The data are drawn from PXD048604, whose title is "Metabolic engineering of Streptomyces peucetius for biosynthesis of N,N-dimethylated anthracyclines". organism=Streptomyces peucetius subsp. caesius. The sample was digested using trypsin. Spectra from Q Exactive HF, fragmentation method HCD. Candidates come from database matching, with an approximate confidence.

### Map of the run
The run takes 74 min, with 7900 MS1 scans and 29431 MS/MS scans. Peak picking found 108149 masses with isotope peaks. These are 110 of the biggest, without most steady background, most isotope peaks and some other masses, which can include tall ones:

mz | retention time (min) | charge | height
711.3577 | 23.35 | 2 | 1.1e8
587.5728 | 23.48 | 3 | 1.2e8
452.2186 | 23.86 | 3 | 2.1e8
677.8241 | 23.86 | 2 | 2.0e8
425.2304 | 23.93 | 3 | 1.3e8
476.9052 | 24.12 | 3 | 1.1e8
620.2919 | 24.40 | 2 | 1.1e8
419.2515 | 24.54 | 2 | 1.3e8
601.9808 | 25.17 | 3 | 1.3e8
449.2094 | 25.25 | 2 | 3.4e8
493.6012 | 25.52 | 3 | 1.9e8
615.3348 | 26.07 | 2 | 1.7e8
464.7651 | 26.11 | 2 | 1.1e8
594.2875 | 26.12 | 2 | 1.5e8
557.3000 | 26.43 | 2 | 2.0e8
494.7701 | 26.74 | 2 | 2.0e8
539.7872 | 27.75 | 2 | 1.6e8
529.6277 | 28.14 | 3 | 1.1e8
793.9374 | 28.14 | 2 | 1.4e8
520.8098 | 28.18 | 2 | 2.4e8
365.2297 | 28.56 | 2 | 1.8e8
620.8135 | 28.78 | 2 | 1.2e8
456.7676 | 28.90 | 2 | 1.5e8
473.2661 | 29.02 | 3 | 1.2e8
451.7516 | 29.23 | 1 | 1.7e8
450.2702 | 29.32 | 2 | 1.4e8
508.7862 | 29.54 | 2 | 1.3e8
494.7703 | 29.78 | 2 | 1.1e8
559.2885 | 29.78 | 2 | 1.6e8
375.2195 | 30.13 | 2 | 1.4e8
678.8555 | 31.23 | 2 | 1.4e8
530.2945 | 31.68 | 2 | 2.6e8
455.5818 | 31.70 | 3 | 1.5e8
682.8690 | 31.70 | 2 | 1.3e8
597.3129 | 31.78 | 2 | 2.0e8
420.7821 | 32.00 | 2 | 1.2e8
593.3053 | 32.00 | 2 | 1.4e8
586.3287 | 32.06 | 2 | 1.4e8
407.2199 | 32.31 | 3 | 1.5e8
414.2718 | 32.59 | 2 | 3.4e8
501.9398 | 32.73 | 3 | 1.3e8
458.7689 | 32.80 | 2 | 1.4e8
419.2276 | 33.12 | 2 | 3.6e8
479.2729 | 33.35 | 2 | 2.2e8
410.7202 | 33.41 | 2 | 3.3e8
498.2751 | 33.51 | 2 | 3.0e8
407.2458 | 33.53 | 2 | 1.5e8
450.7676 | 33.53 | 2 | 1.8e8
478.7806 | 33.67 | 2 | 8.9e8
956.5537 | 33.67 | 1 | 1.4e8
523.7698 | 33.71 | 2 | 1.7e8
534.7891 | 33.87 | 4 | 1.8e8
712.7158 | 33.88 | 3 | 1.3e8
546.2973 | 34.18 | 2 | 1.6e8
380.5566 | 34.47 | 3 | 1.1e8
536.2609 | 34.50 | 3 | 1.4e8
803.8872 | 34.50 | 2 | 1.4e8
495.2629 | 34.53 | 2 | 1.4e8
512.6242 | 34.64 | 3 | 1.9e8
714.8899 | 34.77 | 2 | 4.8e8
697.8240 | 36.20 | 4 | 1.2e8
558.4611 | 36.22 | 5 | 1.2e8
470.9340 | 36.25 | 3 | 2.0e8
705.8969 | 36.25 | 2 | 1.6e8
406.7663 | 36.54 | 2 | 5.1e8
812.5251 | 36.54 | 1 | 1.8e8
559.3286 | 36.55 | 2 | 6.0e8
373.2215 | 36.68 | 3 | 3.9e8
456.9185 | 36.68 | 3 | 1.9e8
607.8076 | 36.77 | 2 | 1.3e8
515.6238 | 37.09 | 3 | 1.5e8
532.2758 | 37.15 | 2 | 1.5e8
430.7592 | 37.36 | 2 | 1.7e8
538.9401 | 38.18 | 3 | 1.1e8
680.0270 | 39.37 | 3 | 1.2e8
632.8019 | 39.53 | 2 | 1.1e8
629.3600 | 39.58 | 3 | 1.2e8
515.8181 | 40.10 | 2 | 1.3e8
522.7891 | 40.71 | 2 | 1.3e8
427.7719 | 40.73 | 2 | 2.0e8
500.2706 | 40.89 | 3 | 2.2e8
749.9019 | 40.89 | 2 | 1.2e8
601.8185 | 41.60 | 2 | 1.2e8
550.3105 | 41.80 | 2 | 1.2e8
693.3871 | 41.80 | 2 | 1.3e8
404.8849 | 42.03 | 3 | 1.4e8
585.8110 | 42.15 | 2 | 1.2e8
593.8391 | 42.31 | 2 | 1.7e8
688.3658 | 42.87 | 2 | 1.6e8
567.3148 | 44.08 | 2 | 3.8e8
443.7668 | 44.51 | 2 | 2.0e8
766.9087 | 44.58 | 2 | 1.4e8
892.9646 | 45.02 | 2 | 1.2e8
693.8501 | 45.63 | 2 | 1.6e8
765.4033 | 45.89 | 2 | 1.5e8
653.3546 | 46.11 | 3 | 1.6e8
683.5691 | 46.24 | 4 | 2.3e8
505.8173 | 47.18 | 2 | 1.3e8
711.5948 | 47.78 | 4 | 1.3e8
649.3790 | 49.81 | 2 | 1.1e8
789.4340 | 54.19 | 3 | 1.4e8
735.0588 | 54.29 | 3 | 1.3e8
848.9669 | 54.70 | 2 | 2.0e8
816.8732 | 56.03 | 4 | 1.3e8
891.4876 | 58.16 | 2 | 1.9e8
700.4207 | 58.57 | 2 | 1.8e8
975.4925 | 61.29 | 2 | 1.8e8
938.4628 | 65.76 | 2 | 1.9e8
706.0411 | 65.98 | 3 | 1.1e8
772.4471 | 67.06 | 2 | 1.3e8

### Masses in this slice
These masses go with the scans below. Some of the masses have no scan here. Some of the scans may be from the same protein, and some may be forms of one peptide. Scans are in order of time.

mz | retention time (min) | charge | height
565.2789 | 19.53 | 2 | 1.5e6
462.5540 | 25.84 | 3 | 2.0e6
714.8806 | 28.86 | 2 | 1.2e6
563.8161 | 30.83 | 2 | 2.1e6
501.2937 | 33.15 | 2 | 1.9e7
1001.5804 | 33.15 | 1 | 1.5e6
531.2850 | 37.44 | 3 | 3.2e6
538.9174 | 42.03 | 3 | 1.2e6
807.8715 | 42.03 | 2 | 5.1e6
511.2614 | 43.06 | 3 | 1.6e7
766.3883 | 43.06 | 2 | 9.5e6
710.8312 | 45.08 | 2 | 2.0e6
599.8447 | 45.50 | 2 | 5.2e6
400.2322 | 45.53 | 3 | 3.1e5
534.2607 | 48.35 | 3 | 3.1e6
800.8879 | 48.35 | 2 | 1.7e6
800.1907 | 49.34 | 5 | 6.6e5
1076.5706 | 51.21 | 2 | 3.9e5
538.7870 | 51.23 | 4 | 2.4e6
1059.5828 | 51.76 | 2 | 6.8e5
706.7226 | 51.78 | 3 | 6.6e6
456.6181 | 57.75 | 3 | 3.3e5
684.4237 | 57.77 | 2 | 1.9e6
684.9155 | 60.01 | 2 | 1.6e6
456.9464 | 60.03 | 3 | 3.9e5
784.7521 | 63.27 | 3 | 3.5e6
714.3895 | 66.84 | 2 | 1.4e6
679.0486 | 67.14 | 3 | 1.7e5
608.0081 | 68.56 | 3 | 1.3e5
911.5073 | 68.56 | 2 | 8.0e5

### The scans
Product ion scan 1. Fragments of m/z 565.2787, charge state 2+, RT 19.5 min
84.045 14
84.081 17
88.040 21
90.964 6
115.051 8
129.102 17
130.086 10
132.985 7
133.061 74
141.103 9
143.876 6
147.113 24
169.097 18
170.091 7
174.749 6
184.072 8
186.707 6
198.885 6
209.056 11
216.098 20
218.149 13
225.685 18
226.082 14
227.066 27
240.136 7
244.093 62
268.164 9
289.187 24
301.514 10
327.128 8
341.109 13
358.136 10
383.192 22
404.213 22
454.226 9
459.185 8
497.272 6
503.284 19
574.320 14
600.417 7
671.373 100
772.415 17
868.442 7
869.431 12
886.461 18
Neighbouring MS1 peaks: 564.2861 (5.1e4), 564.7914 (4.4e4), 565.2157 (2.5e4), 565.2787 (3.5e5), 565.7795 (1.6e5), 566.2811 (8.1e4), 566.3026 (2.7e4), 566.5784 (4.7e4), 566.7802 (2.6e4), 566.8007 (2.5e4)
Matches:
  DQNTPAVDAAK (0.99)
Peaks accounted for: {"y7": 671.37, "b2": 244.09, "b2-NH3": 227.07, "y1": 147.11, "y3": 289.19, "y4": 404.21, "internal PAVD": 383.19, "a1": 88.04, "a2": 216.10, "y5": 503.28, "y9": 886.46, "internal PA": 169.10, "y1-H2O": 129.10, "imm. K-NH3": 84.08, "y8": 772.42, "b2-H2O": 226.08, "y6": 574.32, "imm. Q-NH3": 84.05, "y2": 218.15, "b3-NH3": 341.11, "y9-NH3": 869.43, "y1-NH3": 130.09, "b3": 358.14, "internal PAVDA": 454.23, "internal PA-CO": 141.10, "internal PAV": 268.16, "b4": 459.19}

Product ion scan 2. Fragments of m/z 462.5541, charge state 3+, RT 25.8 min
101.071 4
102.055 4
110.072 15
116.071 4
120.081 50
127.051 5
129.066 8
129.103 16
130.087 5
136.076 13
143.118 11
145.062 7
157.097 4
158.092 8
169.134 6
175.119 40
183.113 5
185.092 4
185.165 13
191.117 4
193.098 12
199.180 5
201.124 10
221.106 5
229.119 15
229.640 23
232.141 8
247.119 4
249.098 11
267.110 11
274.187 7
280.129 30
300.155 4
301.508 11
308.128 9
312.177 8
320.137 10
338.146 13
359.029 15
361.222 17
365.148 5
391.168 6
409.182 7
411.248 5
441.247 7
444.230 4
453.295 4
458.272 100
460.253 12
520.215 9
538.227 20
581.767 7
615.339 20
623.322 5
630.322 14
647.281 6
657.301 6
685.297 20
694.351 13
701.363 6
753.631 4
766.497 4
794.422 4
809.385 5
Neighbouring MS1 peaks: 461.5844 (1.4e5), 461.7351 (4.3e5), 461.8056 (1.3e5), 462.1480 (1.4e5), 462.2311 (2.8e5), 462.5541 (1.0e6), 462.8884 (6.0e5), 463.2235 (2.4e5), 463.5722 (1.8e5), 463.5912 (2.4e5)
Matches:
  QAVYDDYERAR (0.50)
  none of these (0.50)
Peaks accounted for: {"y1": 175.12, "imm. Y": 136.08, "y5": 694.35, "y1-NH3": 158.09, "y6": 809.39, "imm. E": 102.06, "b4-H2O": 444.23, "a1": 101.07}

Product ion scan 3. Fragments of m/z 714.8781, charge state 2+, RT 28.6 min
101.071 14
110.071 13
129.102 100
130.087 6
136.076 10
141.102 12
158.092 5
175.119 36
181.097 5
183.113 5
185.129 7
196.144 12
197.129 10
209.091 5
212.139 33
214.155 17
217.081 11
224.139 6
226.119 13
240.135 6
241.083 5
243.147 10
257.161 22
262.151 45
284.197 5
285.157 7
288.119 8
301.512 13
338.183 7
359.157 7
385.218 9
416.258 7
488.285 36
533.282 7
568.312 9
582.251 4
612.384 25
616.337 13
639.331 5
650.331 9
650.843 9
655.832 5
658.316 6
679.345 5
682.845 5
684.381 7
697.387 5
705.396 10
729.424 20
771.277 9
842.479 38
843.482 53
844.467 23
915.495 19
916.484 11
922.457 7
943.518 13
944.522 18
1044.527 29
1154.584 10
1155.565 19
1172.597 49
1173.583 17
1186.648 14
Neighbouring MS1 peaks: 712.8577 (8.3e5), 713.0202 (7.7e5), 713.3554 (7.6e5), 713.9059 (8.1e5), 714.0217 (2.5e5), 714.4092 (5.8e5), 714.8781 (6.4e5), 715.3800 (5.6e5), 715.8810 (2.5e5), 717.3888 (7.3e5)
Matches:
  (cam)-AKQEADIAEAVAR (0.40)
  AK(cam)QEADIAEAVAR (0.30)
  none of these (0.30)
Peaks accounted for, assuming the first: {"y11": 1172.60, "y1": 175.12, "y10": 1044.53, "y8": 844.47, "b2": 257.16, "y7": 729.42, "y9": 915.50, "y11-NH3": 1155.57, "a1": 101.07, "y6": 616.34, "y11-H2O": 1154.58, "b3": 385.22, "y12++": 650.84, "y4": 416.26, "b2-NH3": 240.14, "y1-NH3": 158.09}

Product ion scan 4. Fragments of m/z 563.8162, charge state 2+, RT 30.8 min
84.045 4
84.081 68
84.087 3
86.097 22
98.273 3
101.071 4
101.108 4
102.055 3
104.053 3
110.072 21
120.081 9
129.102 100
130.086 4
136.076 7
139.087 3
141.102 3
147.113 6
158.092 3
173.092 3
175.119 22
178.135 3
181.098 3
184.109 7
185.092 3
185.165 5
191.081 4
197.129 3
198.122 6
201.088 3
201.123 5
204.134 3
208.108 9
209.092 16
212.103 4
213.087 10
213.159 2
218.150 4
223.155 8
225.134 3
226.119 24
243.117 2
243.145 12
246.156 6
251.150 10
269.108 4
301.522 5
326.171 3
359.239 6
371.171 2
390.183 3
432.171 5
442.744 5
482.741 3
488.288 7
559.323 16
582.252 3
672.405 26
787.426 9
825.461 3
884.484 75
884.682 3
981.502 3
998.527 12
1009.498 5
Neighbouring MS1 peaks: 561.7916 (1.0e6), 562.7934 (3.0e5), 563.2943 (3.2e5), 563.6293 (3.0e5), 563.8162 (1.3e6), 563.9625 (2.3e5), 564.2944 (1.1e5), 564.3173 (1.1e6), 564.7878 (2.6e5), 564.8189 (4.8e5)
Matches:
  KNPDIAELAR (0.99)
Peaks accounted for: {"y8": 884.48, "imm. K-NH3": 84.08, "y6": 672.41, "b2-NH3": 226.12, "y1": 175.12, "imm. L/I": 86.10, "y5": 559.32, "b2": 243.15, "y9": 998.53, "y7": 787.43, "y4": 488.29, "y3": 359.24, "y2": 246.16, "y8++": 442.74, "imm. E-H2O": 84.05, "a1": 101.11, "b2-H2O": 225.13, "y1-NH3": 158.09, "internal PDI": 326.17, "imm. E": 102.06, "y9-NH3": 981.50}

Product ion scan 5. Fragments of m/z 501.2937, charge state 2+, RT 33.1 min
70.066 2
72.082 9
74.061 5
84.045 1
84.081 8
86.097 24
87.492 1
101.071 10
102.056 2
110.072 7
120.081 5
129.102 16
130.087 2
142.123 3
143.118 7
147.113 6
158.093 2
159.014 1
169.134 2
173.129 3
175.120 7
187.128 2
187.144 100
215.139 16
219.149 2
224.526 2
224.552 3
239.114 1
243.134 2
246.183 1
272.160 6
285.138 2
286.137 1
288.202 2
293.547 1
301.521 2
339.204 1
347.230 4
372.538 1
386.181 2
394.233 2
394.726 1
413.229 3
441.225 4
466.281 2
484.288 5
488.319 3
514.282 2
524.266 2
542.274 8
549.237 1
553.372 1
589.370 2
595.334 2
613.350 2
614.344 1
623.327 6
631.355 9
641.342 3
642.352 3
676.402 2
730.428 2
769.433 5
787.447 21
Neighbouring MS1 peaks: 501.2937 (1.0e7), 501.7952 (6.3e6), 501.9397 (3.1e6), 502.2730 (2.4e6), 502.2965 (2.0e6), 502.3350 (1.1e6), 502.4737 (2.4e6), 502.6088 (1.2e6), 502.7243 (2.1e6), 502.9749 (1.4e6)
Matches:
  TLGVFHTVK (0.99)
Peaks accounted for: {"a2": 187.14, "imm. L/I": 86.10, "y7": 787.45, "b2": 215.14, "y1-H2O": 129.10, "imm. V": 72.08, "y5": 631.36, "imm. K-NH3": 84.08, "imm. H": 110.07, "y1": 147.11, "b3": 272.16, "imm. F": 120.08, "y4": 484.29, "y7-H2O": 769.43, "a1": 74.06, "internal GVFH": 441.23, "y3": 347.23, "y1-NH3": 130.09, "y4-H2O": 466.28, "y5-H2O": 613.35, "internal FHT": 386.18, "y6": 730.43, "y7++": 394.23, "internal HT": 239.11, "y2": 246.18}

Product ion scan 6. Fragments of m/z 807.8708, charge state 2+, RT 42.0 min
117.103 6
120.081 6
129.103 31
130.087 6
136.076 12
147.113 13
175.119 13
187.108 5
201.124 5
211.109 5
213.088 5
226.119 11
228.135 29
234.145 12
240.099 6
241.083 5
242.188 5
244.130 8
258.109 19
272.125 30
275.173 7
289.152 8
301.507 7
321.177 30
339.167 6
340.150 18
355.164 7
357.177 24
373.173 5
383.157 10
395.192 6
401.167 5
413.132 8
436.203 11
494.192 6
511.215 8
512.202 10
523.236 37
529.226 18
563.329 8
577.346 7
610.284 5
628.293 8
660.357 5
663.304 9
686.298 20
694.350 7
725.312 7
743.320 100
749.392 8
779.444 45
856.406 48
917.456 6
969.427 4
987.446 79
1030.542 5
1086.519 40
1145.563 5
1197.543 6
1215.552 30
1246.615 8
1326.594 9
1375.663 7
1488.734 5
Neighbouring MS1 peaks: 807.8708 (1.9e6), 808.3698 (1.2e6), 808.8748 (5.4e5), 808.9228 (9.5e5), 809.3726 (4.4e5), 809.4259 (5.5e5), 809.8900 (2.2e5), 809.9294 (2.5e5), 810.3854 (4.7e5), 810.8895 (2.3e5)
Matches:
  GDVQEVMLGYSDSSK (0.99)
Peaks accounted for: {"y7": 743.32, "y9": 987.45, "y8": 856.41, "y10": 1086.52, "y5": 523.24, "y1-H2O": 129.10, "y11": 1215.55, "y3": 321.18, "b3": 272.13, "internal VQ": 228.14, "internal VQE": 357.18, "y6": 686.30, "internal QE": 258.11, "b5": 529.23, "y1": 147.11, "imm. Y": 136.08, "y2": 234.15, "y4": 436.20, "b4-NH3": 383.16, "b5-NH3": 512.20, "y12-H2O++": 663.30, "y12-NH3": 1326.59, "b6": 628.29, "a3": 244.13, "b5-H2O": 511.22, "y7-H2O": 725.31, "internal VQE-H2O": 339.17, "y1-NH3": 130.09, "y11-H2O": 1197.54, "internal QE-H2O": 240.10, "b6-H2O": 610.28, "y9-H2O": 969.43}

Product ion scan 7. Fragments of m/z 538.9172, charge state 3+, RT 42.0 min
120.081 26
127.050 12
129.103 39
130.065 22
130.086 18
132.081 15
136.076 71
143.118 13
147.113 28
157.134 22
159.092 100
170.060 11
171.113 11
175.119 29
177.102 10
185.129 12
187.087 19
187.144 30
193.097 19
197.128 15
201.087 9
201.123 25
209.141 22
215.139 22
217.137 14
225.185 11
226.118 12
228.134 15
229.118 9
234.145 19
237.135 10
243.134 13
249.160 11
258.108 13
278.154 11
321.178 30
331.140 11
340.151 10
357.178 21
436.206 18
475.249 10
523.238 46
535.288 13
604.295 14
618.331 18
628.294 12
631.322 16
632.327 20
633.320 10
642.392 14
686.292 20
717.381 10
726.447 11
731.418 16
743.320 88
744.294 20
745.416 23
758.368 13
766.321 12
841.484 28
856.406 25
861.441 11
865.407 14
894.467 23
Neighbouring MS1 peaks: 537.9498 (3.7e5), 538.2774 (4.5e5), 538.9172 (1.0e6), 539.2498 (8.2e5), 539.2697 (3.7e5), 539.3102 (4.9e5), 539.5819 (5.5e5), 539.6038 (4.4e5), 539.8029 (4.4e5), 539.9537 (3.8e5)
Same neutral mass as scan 6, in a different charge state and at about the same time. Shared peaks include scan 6's b6, y1, y2, y3, y4, y5, y7 and y8.
Matches:
  GDVQEVMLGYSDSSK (0.99)
Peaks accounted for: {"y7": 743.32, "imm. Y": 136.08, "y5": 523.24, "y1-H2O": 129.10, "y3": 321.18, "y1": 147.11, "y8": 856.41, "internal VQE": 357.18, "y2": 234.15, "y4": 436.21, "y1-NH3": 130.09, "b6": 628.29}

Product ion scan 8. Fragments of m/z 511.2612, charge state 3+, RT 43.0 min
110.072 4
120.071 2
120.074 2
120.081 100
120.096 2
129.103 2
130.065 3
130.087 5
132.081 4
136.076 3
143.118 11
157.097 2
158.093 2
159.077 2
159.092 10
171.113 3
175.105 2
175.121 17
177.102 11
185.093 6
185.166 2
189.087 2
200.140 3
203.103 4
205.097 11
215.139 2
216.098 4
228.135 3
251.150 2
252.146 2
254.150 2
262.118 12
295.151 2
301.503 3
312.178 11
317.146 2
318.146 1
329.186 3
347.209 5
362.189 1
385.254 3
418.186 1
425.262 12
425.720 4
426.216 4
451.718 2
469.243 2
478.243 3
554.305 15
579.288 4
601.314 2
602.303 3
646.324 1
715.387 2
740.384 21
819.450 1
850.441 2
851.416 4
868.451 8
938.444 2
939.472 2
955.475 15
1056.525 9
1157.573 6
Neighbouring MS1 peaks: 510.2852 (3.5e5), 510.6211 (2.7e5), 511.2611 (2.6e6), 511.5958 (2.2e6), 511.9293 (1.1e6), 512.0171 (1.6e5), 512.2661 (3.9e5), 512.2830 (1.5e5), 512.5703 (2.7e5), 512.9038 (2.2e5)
Matches:
  FGGITTSQWEIHR (0.99)
Peaks accounted for: {"imm. F": 120.08, "y5": 740.38, "y1": 175.12, "y7": 955.48, "y4": 554.31, "b3": 262.12, "y3": 425.26, "internal GI-CO": 143.12, "a2": 177.10, "y2": 312.18, "b2": 205.10, "imm. W": 159.09, "y8": 1056.53, "y6": 868.45, "internal TT-H2O": 185.09, "y9": 1157.57, "y6-NH3": 851.42, "internal TT": 203.10, "imm. H": 110.07, "y6-H2O++": 425.72, "internal SQ": 216.10, "y6-NH3++": 426.22, "y9++": 579.29, "internal GGI": 228.14, "internal GI": 171.11, "y7++": 478.24, "internal IT": 215.14, "y6-H2O": 850.44, "internal IH": 251.15, "internal TSQ": 317.15, "y7-NH3": 938.44, "internal TS": 189.09, "y2-NH3": 295.15, "y1-NH3": 158.09, "b7-H2O": 646.32}

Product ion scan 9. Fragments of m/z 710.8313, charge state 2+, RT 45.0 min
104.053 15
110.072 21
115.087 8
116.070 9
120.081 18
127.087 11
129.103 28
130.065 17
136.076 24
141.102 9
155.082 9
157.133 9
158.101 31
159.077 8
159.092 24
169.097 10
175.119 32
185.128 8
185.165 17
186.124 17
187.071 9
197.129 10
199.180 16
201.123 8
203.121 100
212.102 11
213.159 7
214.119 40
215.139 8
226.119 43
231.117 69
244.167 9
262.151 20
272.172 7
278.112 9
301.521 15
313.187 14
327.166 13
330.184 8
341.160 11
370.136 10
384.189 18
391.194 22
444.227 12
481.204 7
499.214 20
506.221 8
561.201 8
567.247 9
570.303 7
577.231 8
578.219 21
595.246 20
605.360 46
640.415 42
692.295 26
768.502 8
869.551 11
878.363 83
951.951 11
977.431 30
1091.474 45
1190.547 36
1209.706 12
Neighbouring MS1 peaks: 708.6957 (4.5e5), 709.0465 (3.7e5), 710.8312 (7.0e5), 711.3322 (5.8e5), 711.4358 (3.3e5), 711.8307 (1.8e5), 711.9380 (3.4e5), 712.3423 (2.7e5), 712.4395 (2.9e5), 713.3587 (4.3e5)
Matches: unassigned

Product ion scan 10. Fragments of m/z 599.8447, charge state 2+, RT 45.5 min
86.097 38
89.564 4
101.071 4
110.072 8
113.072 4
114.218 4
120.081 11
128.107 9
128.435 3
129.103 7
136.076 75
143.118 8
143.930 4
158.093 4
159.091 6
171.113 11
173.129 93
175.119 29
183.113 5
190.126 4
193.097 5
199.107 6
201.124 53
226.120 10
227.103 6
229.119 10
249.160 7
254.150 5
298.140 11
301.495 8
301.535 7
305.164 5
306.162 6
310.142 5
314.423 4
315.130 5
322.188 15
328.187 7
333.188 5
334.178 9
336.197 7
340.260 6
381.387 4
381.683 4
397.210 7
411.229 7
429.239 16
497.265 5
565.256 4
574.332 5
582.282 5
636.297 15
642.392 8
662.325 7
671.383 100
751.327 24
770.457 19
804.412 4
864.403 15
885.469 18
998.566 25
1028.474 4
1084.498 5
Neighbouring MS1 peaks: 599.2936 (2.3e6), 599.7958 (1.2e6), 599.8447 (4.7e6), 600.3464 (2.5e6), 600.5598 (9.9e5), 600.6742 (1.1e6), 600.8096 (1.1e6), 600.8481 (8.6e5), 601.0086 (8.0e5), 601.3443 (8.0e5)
Matches:
  TVLDVPGALASR (0.99)
Peaks accounted for: {"y7": 671.38, "a2": 173.13, "b2": 201.12, "imm. L/I": 86.10, "y1": 175.12, "y10": 998.57, "y8": 770.46, "y9": 885.47, "b4": 429.24, "internal PGA": 226.12, "internal LD": 229.12, "y7++": 336.20, "b4-H2O": 411.23, "internal VLD": 328.19, "y6": 574.33, "b2-H2O": 183.11, "y3": 333.19, "internal VPG": 254.15, "y1-NH3": 158.09}

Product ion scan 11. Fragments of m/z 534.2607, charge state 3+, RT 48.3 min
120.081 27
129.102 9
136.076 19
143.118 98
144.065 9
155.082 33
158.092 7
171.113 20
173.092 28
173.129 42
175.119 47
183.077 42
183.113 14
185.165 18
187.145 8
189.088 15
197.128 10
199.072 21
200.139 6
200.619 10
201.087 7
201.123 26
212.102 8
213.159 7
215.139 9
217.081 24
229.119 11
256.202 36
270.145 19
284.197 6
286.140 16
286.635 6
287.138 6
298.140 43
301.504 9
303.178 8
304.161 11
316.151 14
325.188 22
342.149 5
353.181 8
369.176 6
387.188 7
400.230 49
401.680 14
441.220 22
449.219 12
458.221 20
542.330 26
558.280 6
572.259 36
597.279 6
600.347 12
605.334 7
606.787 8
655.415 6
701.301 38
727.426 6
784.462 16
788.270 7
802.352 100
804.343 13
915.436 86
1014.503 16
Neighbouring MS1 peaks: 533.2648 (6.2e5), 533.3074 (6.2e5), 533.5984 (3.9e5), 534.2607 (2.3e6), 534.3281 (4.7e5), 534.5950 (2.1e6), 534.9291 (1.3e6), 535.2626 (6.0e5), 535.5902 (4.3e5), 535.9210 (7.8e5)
Matches:
  EAGLDTVLTEMHER (0.99)
Peaks accounted for: {"y6": 802.35, "internal GL-CO": 143.12, "y7": 915.44, "y1": 175.12, "internal DTV-H2O": 298.14, "internal TV-CO": 173.13, "b2-H2O": 183.08, "y5": 701.30, "y4": 572.26, "a2": 173.09, "internal TV": 201.12, "internal DT": 217.08, "y3": 441.22, "internal DT-H2O": 199.07, "internal GL": 171.11, "y7++": 458.22, "internal VL-CO": 185.17, "y8": 1014.50, "internal GLD": 286.14, "internal DT-CO": 189.09, "internal TV-H2O": 183.11, "internal DTV": 316.15, "y6++": 401.68, "y7-H2O++": 449.22, "y2": 304.16, "internal LD": 229.12, "internal LT-H2O": 197.13, "internal LT": 215.14, "internal LT-CO": 187.15, "y10-H2O++": 606.79, "b4-H2O": 353.18, "internal VL": 213.16, "b2": 201.09, "y1-NH3": 158.09, "internal GLDT": 387.19, "y2-NH3": 287.14, "y9++": 558.28, "y4++": 286.64, "y5-H2O++": 342.15}

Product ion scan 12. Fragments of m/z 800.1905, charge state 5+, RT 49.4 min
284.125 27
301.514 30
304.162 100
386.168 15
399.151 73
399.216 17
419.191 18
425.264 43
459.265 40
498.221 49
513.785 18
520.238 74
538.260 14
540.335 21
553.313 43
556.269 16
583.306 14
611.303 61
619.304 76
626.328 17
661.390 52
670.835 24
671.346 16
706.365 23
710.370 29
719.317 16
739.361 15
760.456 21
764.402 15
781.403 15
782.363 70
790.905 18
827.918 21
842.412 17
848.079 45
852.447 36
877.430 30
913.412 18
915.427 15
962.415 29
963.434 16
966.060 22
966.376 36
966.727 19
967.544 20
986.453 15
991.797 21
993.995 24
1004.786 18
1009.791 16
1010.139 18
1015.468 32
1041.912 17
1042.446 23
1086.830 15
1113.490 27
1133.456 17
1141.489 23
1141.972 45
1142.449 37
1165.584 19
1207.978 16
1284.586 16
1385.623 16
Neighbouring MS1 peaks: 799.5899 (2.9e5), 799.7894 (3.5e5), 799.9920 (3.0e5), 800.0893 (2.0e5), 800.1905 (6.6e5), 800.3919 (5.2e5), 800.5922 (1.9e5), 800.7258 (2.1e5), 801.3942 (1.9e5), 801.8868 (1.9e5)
Matches:
  AAVPDADVLVADDNSPDGTGKFADEIAAQDEHVHVLHR isolated at M+2 (0.60)
  AAVPDADVLVADDN(deam)SPDGTGKFADEIAAQDEHVHVLHR isolated at M+1 (0.30)
Peaks accounted for, assuming the first: {"internal PDAD": 399.15, "internal PDADVL": 611.30, "y5": 661.39, "internal PDADV": 498.22, "y23+++": 848.08, "y3": 425.26, "b9": 852.45, "y28+++": 1015.47, "internal PDA": 284.13, "y17++": 994.00, "y11++": 670.84, "y12++": 706.37, "y6": 760.46, "y27+++": 991.80, "y21++": 1165.58, "y8++": 513.79, "y10-H2O++": 626.33, "internal PDGTGK": 556.27, "b8": 739.36, "internal AAQD": 386.17}

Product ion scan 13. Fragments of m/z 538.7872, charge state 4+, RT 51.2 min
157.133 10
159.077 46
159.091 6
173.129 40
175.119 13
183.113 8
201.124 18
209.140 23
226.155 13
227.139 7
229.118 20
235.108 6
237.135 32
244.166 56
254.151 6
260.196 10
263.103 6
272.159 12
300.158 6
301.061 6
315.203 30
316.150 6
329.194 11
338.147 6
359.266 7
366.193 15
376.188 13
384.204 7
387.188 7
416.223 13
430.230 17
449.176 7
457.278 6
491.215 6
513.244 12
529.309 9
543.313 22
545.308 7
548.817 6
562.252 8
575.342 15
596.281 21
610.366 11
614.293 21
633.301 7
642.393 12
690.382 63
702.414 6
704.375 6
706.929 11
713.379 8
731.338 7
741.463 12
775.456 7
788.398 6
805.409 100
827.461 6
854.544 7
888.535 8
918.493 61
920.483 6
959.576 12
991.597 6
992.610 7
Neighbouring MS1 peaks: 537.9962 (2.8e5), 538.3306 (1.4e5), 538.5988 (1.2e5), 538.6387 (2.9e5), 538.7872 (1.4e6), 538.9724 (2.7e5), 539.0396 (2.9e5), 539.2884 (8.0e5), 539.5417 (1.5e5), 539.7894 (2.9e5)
Matches:
  HVFETIEAEHALTVSEVLK (0.99)
Peaks accounted for: {"b2": 237.14, "a2": 209.14, "b5": 614.29, "b5-H2O": 596.28, "y5": 575.34, "b3-H2O": 366.19, "internal VFE": 376.19, "b4": 513.24, "y9": 959.58, "y6-NH3++": 329.19, "y2": 260.20, "y13++": 713.38, "y8": 888.54, "y7": 775.46, "b3": 384.20, "y3": 359.27, "y13-H2O++": 704.38, "internal VSE": 316.15, "y10++": 548.82, "internal AEH": 338.15}

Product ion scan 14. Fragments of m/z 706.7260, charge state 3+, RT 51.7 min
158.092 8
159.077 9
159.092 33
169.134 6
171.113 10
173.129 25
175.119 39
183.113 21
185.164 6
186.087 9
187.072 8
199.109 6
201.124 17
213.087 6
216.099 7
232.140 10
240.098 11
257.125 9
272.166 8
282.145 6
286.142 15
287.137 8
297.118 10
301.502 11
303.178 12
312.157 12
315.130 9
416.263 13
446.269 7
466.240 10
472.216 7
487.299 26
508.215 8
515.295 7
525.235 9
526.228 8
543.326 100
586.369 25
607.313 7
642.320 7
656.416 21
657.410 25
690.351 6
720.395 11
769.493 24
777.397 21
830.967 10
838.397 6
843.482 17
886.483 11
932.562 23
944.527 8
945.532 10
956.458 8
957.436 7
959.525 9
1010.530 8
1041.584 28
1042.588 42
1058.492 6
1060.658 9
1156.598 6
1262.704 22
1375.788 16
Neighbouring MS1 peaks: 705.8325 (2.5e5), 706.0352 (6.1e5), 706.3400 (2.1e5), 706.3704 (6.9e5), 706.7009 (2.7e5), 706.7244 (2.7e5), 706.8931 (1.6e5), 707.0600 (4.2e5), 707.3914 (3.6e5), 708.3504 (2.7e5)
Matches:
  VTEQGEVISDKYLIPSLAR (0.90)
Peaks accounted for: {"y5": 543.33, "y1": 175.12, "a2": 173.13, "y7": 769.49, "y8": 932.56, "y11": 1262.70, "b2-H2O": 183.11, "y6": 656.42, "b2": 201.12, "y12": 1375.79, "internal GEV": 286.14, "b3-H2O": 312.16, "y16-NH3++": 886.48, "internal EQG-H2O": 297.12, "y15++": 830.97, "y9": 1060.66, "internal QG": 186.09, "internal EQG": 315.13, "y17++": 959.53, "internal GE-CO": 159.08, "internal GE": 187.07, "y5++": 272.17, "y1-NH3": 158.09, "y4": 446.27, "b10": 1058.49}

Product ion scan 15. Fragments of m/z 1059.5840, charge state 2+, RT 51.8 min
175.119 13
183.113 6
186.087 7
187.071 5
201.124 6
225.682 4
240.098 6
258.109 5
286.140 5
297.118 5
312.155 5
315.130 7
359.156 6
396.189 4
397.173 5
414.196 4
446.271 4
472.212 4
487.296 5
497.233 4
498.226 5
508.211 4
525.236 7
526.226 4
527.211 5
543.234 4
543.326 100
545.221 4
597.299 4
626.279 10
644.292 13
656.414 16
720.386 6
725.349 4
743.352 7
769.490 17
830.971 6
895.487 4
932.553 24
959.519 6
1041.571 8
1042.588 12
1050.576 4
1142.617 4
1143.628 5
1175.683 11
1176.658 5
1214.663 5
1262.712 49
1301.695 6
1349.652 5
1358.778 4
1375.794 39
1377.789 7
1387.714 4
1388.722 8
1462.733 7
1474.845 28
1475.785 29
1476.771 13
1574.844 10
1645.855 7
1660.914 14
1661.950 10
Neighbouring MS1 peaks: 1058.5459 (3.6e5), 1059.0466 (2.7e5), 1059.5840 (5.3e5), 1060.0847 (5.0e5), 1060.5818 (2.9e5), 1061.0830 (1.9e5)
The same neutral mass as scan 14, at another charge and at about the same time. Shared peaks include scan 14's y5, y6, y7, y8, y11, y12, y15++ and y17++.
Matches:
  VTEQGEVISDKYLIPSLAR (0.90)
Peaks accounted for: {"y5": 543.33, "y11": 1262.71, "y12": 1375.79, "y13": 1474.85, "y8": 932.55, "y7": 769.49, "y6": 656.41, "y15": 1660.91, "y1": 175.12, "b6": 644.29, "y10": 1175.68, "b6-H2O": 626.28, "b13": 1462.73, "b7": 743.35, "internal EQG": 315.13, "internal QG": 186.09, "y15++": 830.97, "y17++": 959.52, "b2-H2O": 183.11, "internal EQ-H2O": 240.10, "b2": 201.12, "internal TEQ": 359.16, "b3-H2O": 312.16, "b12": 1349.65, "internal EQ": 258.11, "internal EQG-H2O": 297.12, "b5-NH3": 498.23, "internal GE": 187.07, "internal GEV": 286.14, "b5-H2O": 497.23, "y4": 446.27, "internal QGEV": 414.20, "parent-H2O++": 1050.58, "b7-H2O": 725.35, "y12-NH3": 1358.78}

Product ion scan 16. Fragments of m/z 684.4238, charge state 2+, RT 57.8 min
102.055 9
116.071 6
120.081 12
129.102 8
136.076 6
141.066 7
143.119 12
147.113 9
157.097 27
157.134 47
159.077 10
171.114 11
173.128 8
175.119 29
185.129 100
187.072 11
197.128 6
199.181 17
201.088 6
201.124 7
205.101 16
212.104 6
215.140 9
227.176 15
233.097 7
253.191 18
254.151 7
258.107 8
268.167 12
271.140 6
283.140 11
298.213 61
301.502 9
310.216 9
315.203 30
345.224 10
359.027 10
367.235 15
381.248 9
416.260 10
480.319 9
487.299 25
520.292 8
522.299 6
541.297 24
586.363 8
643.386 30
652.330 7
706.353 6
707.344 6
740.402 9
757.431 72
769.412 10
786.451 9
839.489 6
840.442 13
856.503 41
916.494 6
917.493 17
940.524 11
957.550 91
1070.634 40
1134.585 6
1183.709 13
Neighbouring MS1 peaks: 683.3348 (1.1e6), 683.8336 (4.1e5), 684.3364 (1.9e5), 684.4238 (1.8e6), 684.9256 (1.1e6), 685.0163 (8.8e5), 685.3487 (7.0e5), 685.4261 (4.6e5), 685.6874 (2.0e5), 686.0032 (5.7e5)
Matches:
  ALLLTVNGVAAGLR (0.99)
Peaks accounted for: {"b2": 185.13, "y10": 957.55, "y8": 757.43, "b3": 298.21, "a2": 157.13, "y9": 856.50, "y11": 1070.63, "y7": 643.39, "y1": 175.12, "internal GV": 157.10, "y5": 487.30, "internal LL-CO": 199.18, "internal LL": 227.18, "y12": 1183.71, "internal VA-CO": 143.12, "internal VA": 171.11, "y10-NH3": 940.52, "y3": 345.22, "y4": 416.26, "y8-NH3": 740.40, "internal LT": 215.14, "internal GV-CO": 129.10, "internal TV-CO": 173.13, "y6": 586.36, "internal TV": 201.12, "internal VNG": 271.14, "internal LT-H2O": 197.13}
Probably co-isolated: GEAAEEITEIAVAVEPEPAK (3+, m/z 685.02): y1 147.11, b2 187.07, b3 258.11, y3 315.20, y5 541.30, y7 769.41, y8 840.44

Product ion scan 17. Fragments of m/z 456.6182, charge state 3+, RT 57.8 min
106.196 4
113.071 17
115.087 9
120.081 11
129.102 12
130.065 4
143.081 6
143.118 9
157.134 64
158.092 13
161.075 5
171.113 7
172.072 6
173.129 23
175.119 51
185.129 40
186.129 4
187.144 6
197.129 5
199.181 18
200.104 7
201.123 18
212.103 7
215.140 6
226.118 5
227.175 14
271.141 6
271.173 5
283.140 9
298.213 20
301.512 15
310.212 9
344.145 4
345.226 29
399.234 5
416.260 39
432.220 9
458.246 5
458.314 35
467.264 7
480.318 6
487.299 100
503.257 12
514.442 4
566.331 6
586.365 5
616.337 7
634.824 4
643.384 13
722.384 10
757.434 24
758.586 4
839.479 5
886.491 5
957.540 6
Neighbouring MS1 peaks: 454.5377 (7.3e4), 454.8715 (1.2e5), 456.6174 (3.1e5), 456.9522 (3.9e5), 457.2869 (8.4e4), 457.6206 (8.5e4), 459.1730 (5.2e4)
Same neutral mass as scan 16, at another charge and at about the same time. The peaks in common include that scan's y1, y3, y4, y5, y6, y7, y8 and y10.
Matches:
  ALLLTVNGVAAGLR (0.99)
Peaks accounted for: {"y5": 487.30, "a2": 157.13, "y1": 175.12, "b2": 185.13, "y4": 416.26, "y3": 345.23, "y8": 757.43, "internal TV-CO": 173.13, "b3": 298.21, "internal LL-CO": 199.18, "internal TV": 201.12, "internal LL": 227.18, "y1-NH3": 158.09, "y7": 643.38, "internal AA-CO": 115.09, "internal VA-CO": 143.12, "internal VA": 171.11, "internal AAG": 200.10, "internal LT": 215.14, "internal VNG": 271.14, "internal AA": 143.08, "y10": 957.54, "internal NG": 172.07, "internal LT-CO": 187.14, "internal LT-H2O": 197.13, "y9-NH3": 839.48, "y6": 586.37, "y2-NH3": 271.17, "y4-NH3": 399.23}

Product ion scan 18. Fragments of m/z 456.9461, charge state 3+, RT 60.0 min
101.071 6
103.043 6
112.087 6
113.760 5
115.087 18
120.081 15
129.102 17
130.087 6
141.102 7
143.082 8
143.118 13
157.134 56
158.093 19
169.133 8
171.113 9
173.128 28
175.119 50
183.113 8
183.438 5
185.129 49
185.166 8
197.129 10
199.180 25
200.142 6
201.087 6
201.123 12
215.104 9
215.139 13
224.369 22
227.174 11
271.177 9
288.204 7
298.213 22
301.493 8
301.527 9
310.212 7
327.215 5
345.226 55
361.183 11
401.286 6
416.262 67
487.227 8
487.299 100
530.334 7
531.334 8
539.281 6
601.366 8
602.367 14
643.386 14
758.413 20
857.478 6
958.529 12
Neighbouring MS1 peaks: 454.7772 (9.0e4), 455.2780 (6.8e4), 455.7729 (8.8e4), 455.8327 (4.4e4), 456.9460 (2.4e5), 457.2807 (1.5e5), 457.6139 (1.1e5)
Compared with scan 16, this peptide measures about 0.98 Da heavier. The peaks in common include scan 16's b2, b3, y1, y3, y4, y5 and y7. Shifted by that mass: that scan's y8 to 758.41, y9 to 857.48, y10 to 958.53.
Matches:
  ALLLTVN(deam)GVAAGLR (0.99)
Peaks accounted for: {"y5": 487.30, "y4": 416.26, "a2": 157.13, "y3": 345.23, "y1": 175.12, "b2": 185.13, "internal TV-CO": 173.13, "internal LL-CO": 199.18, "b3": 298.21, "y8": 758.41, "y1-NH3": 158.09, "internal AA-CO": 115.09, "y7": 643.39, "internal VA-CO": 143.12, "internal LT": 215.14, "y10": 958.53, "internal TV": 201.12, "internal LL": 227.17, "internal LT-H2O": 197.13, "internal VN(deam)": 215.10, "internal VA": 171.11, "y2-NH3": 271.18, "internal AA": 143.08, "internal TV-H2O": 183.11, "y2": 288.20, "imm. R-NH3": 112.09, "y9": 857.48, "y3-H2O": 327.22}

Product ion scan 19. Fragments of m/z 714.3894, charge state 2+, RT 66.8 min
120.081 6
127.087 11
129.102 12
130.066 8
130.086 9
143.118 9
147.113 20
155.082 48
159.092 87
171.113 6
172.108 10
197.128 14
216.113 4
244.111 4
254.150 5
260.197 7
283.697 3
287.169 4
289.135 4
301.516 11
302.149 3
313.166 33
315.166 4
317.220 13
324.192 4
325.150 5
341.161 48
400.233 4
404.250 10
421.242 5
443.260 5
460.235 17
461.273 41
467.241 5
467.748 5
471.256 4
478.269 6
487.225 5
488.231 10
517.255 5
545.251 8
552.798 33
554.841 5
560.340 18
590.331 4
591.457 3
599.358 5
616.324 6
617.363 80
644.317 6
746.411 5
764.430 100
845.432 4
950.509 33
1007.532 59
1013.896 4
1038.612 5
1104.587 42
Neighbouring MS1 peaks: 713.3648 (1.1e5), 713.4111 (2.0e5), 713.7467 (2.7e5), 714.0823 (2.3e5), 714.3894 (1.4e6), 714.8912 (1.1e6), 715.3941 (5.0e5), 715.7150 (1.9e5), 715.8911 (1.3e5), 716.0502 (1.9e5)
Matches:
  (pyro)-QIVPGWFGVGSGLK (0.99)
Peaks accounted for: {"y8": 764.43, "imm. W": 159.09, "y7": 617.36, "y10": 1007.53, "internal PGW": 341.16, "internal PG": 155.08, "y11": 1104.59, "y5": 461.27, "y9": 950.51, "y11++": 552.80, "y1": 147.11, "y6": 560.34, "a2": 197.13, "y3": 317.22, "y1-H2O": 129.10, "internal PG-CO": 127.09, "internal PGWF": 488.23, "y4": 404.25, "y1-NH3": 130.09, "internal GL-CO": 143.12, "internal PGWFG": 545.25, "y2": 260.20, "internal PGWFGV": 644.32, "imm. F": 120.08, "b5": 478.27, "internal GL": 171.11, "y7-H2O": 599.36, "y9-NH3++": 467.24, "y5-H2O": 443.26, "b4": 421.24, "internal VPG": 254.15, "internal GW": 244.11, "b3": 324.19, "internal GSGL": 315.17, "internal GW-CO": 216.11}

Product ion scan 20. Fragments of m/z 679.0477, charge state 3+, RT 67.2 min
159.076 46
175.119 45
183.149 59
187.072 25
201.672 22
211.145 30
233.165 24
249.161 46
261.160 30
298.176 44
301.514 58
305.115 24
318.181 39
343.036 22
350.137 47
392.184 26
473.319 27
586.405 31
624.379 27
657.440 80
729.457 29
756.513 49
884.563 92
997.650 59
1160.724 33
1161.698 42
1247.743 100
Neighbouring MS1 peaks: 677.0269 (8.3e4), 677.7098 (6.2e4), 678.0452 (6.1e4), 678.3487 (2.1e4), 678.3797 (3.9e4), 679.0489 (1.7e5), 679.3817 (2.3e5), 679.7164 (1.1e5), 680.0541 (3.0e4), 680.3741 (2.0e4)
Matches:
  DAYLDPISYLQVALLK(cam)R (0.75)
  none of these (0.25)
Peaks accounted for: {"y10": 1247.74, "y7": 884.56, "y5": 657.44, "internal PI-CO": 183.15, "y8": 997.65, "y6": 756.51, "b3": 350.14, "a2": 159.08, "y1": 175.12, "internal PIS": 298.18, "y9": 1160.72, "y4": 586.41, "internal PI": 211.15, "y12++": 729.46, "y3": 473.32, "y10++": 624.38, "internal YLD": 392.18, "b2": 187.07}

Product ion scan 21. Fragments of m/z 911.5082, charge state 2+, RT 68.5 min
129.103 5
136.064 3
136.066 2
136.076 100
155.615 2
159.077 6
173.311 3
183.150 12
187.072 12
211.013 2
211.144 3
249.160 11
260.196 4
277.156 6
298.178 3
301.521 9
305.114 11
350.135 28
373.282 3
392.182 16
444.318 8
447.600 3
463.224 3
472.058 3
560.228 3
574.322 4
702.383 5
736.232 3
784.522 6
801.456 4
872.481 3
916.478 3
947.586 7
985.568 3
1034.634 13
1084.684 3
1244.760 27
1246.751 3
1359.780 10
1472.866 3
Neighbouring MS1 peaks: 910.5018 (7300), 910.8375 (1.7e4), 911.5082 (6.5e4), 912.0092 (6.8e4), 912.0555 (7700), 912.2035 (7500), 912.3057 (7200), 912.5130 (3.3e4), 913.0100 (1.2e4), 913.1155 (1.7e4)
Matches:
  DAYLDPISYLQVALLK (0.99)
Peaks accounted for: {"imm. Y": 136.08, "b3": 350.14, "y11": 1244.76, "internal YLD": 392.18, "y9": 1034.63, "internal PI-CO": 183.15, "b2": 187.07, "internal YL-CO": 249.16, "y12": 1359.78, "y4": 444.32, "y8": 947.59, "a2": 159.08, "y7": 784.52, "internal YL": 277.16, "internal PISYLQ": 702.38, "y1-H2O": 129.10, "internal PISYL": 574.32, "y2": 260.20, "y13": 1472.87, "y3": 373.28, "b4": 463.22, "internal PIS": 298.18, "internal PI": 211.14, "b5-H2O": 560.23}

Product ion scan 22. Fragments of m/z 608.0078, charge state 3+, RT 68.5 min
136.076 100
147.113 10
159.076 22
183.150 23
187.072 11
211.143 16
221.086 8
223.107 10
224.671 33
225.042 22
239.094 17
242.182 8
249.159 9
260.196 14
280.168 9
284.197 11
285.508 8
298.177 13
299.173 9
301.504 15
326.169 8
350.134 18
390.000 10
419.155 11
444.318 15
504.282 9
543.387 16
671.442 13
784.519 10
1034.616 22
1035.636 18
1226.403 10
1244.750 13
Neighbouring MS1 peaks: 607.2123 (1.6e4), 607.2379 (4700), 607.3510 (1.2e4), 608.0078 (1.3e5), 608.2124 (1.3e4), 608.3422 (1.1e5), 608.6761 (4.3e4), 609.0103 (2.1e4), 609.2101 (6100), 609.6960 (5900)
The same neutral mass as scan 21, at another charge and at about the same time. The peaks in common include scan 21's b2, b3, y2, y4, y7, y9 and y11.
Matches:
  DAYLDPISYLQVALLK (0.99)
Peaks accounted for: {"imm. Y": 136.08, "internal PI-CO": 183.15, "a2": 159.08, "y9": 1034.62, "b3": 350.13, "internal PI": 211.14, "y5": 543.39, "y4": 444.32, "y2": 260.20, "internal PIS": 298.18, "y6": 671.44, "y11": 1244.75, "internal VAL": 284.20, "b2": 187.07, "y1": 147.11, "y7": 784.52, "internal QVA": 299.17, "internal YLQV": 504.28, "internal LDP": 326.17}

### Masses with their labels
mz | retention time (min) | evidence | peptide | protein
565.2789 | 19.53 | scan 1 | DQNTPAVDAAK | -
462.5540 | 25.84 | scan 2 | QAVYDDYERAR (only a guess) | -
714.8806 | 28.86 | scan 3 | (cam)-AKQEADIAEAVAR (only a guess) | -
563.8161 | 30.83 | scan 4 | KNPDIAELAR | argH
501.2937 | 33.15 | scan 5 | TLGVFHTVK | ppc
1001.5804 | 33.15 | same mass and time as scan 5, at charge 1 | TLGVFHTVK | ppc
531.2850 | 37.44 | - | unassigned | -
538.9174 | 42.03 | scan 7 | GDVQEVMLGYSDSSK | ppc
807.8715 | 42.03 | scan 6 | GDVQEVMLGYSDSSK | ppc
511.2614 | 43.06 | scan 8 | FGGITTSQWEIHR | ppc
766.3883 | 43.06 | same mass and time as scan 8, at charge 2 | FGGITTSQWEIHR | ppc
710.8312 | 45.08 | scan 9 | unassigned | -
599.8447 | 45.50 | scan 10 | TVLDVPGALASR | argH
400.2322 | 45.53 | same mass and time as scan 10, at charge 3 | TVLDVPGALASR | argH
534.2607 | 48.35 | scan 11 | EAGLDTVLTEMHER | ppc
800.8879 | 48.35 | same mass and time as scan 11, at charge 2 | EAGLDTVLTEMHER | ppc
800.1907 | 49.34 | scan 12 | AAVPDADVLVADDNSPDGTGKFADEIAAQDEHVHVLHR isolated at M+2 (uncertain) | -
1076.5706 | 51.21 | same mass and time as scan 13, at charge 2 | HVFETIEAEHALTVSEVLK | ppc
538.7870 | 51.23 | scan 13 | HVFETIEAEHALTVSEVLK | ppc
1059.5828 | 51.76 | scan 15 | VTEQGEVISDKYLIPSLAR | ppc
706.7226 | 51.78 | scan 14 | VTEQGEVISDKYLIPSLAR | ppc
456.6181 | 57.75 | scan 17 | ALLLTVNGVAAGLR | ppc
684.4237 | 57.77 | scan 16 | ALLLTVNGVAAGLR | ppc
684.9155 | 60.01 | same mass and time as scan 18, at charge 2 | ALLLTVN(deam)GVAAGLR | ppc
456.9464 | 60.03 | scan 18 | ALLLTVN(deam)GVAAGLR | ppc
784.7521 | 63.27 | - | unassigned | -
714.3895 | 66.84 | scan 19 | (pyro)-QIVPGWFGVGSGLK | ppc
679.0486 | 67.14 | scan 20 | DAYLDPISYLQVALLK(cam)R (uncertain) | ppc, if the peptide is right
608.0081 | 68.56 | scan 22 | DAYLDPISYLQVALLK | ppc
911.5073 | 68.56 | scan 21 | DAYLDPISYLQVALLK | ppc

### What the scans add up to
- Scans 4 and 10: 2 peptides of Argininosuccinate lyase (argH, A0ABY6I2E9). These scans cover residues 292-301 and 431-442 of its 476 residues.
- Scans 5, 6, 7, 8, 11, 13, 14, 15, 16, 17, 18, 19, 21 and 22: 9 peptides of Phosphoenolpyruvate carboxylase (ppc, A0ABY6I6E5). These scans cover residues 462-470, 553-580, 631-649, 752-765, 769-782, 819-837, 859-874 and 893-906 of its 909 residues. Scan 20 may belong here too.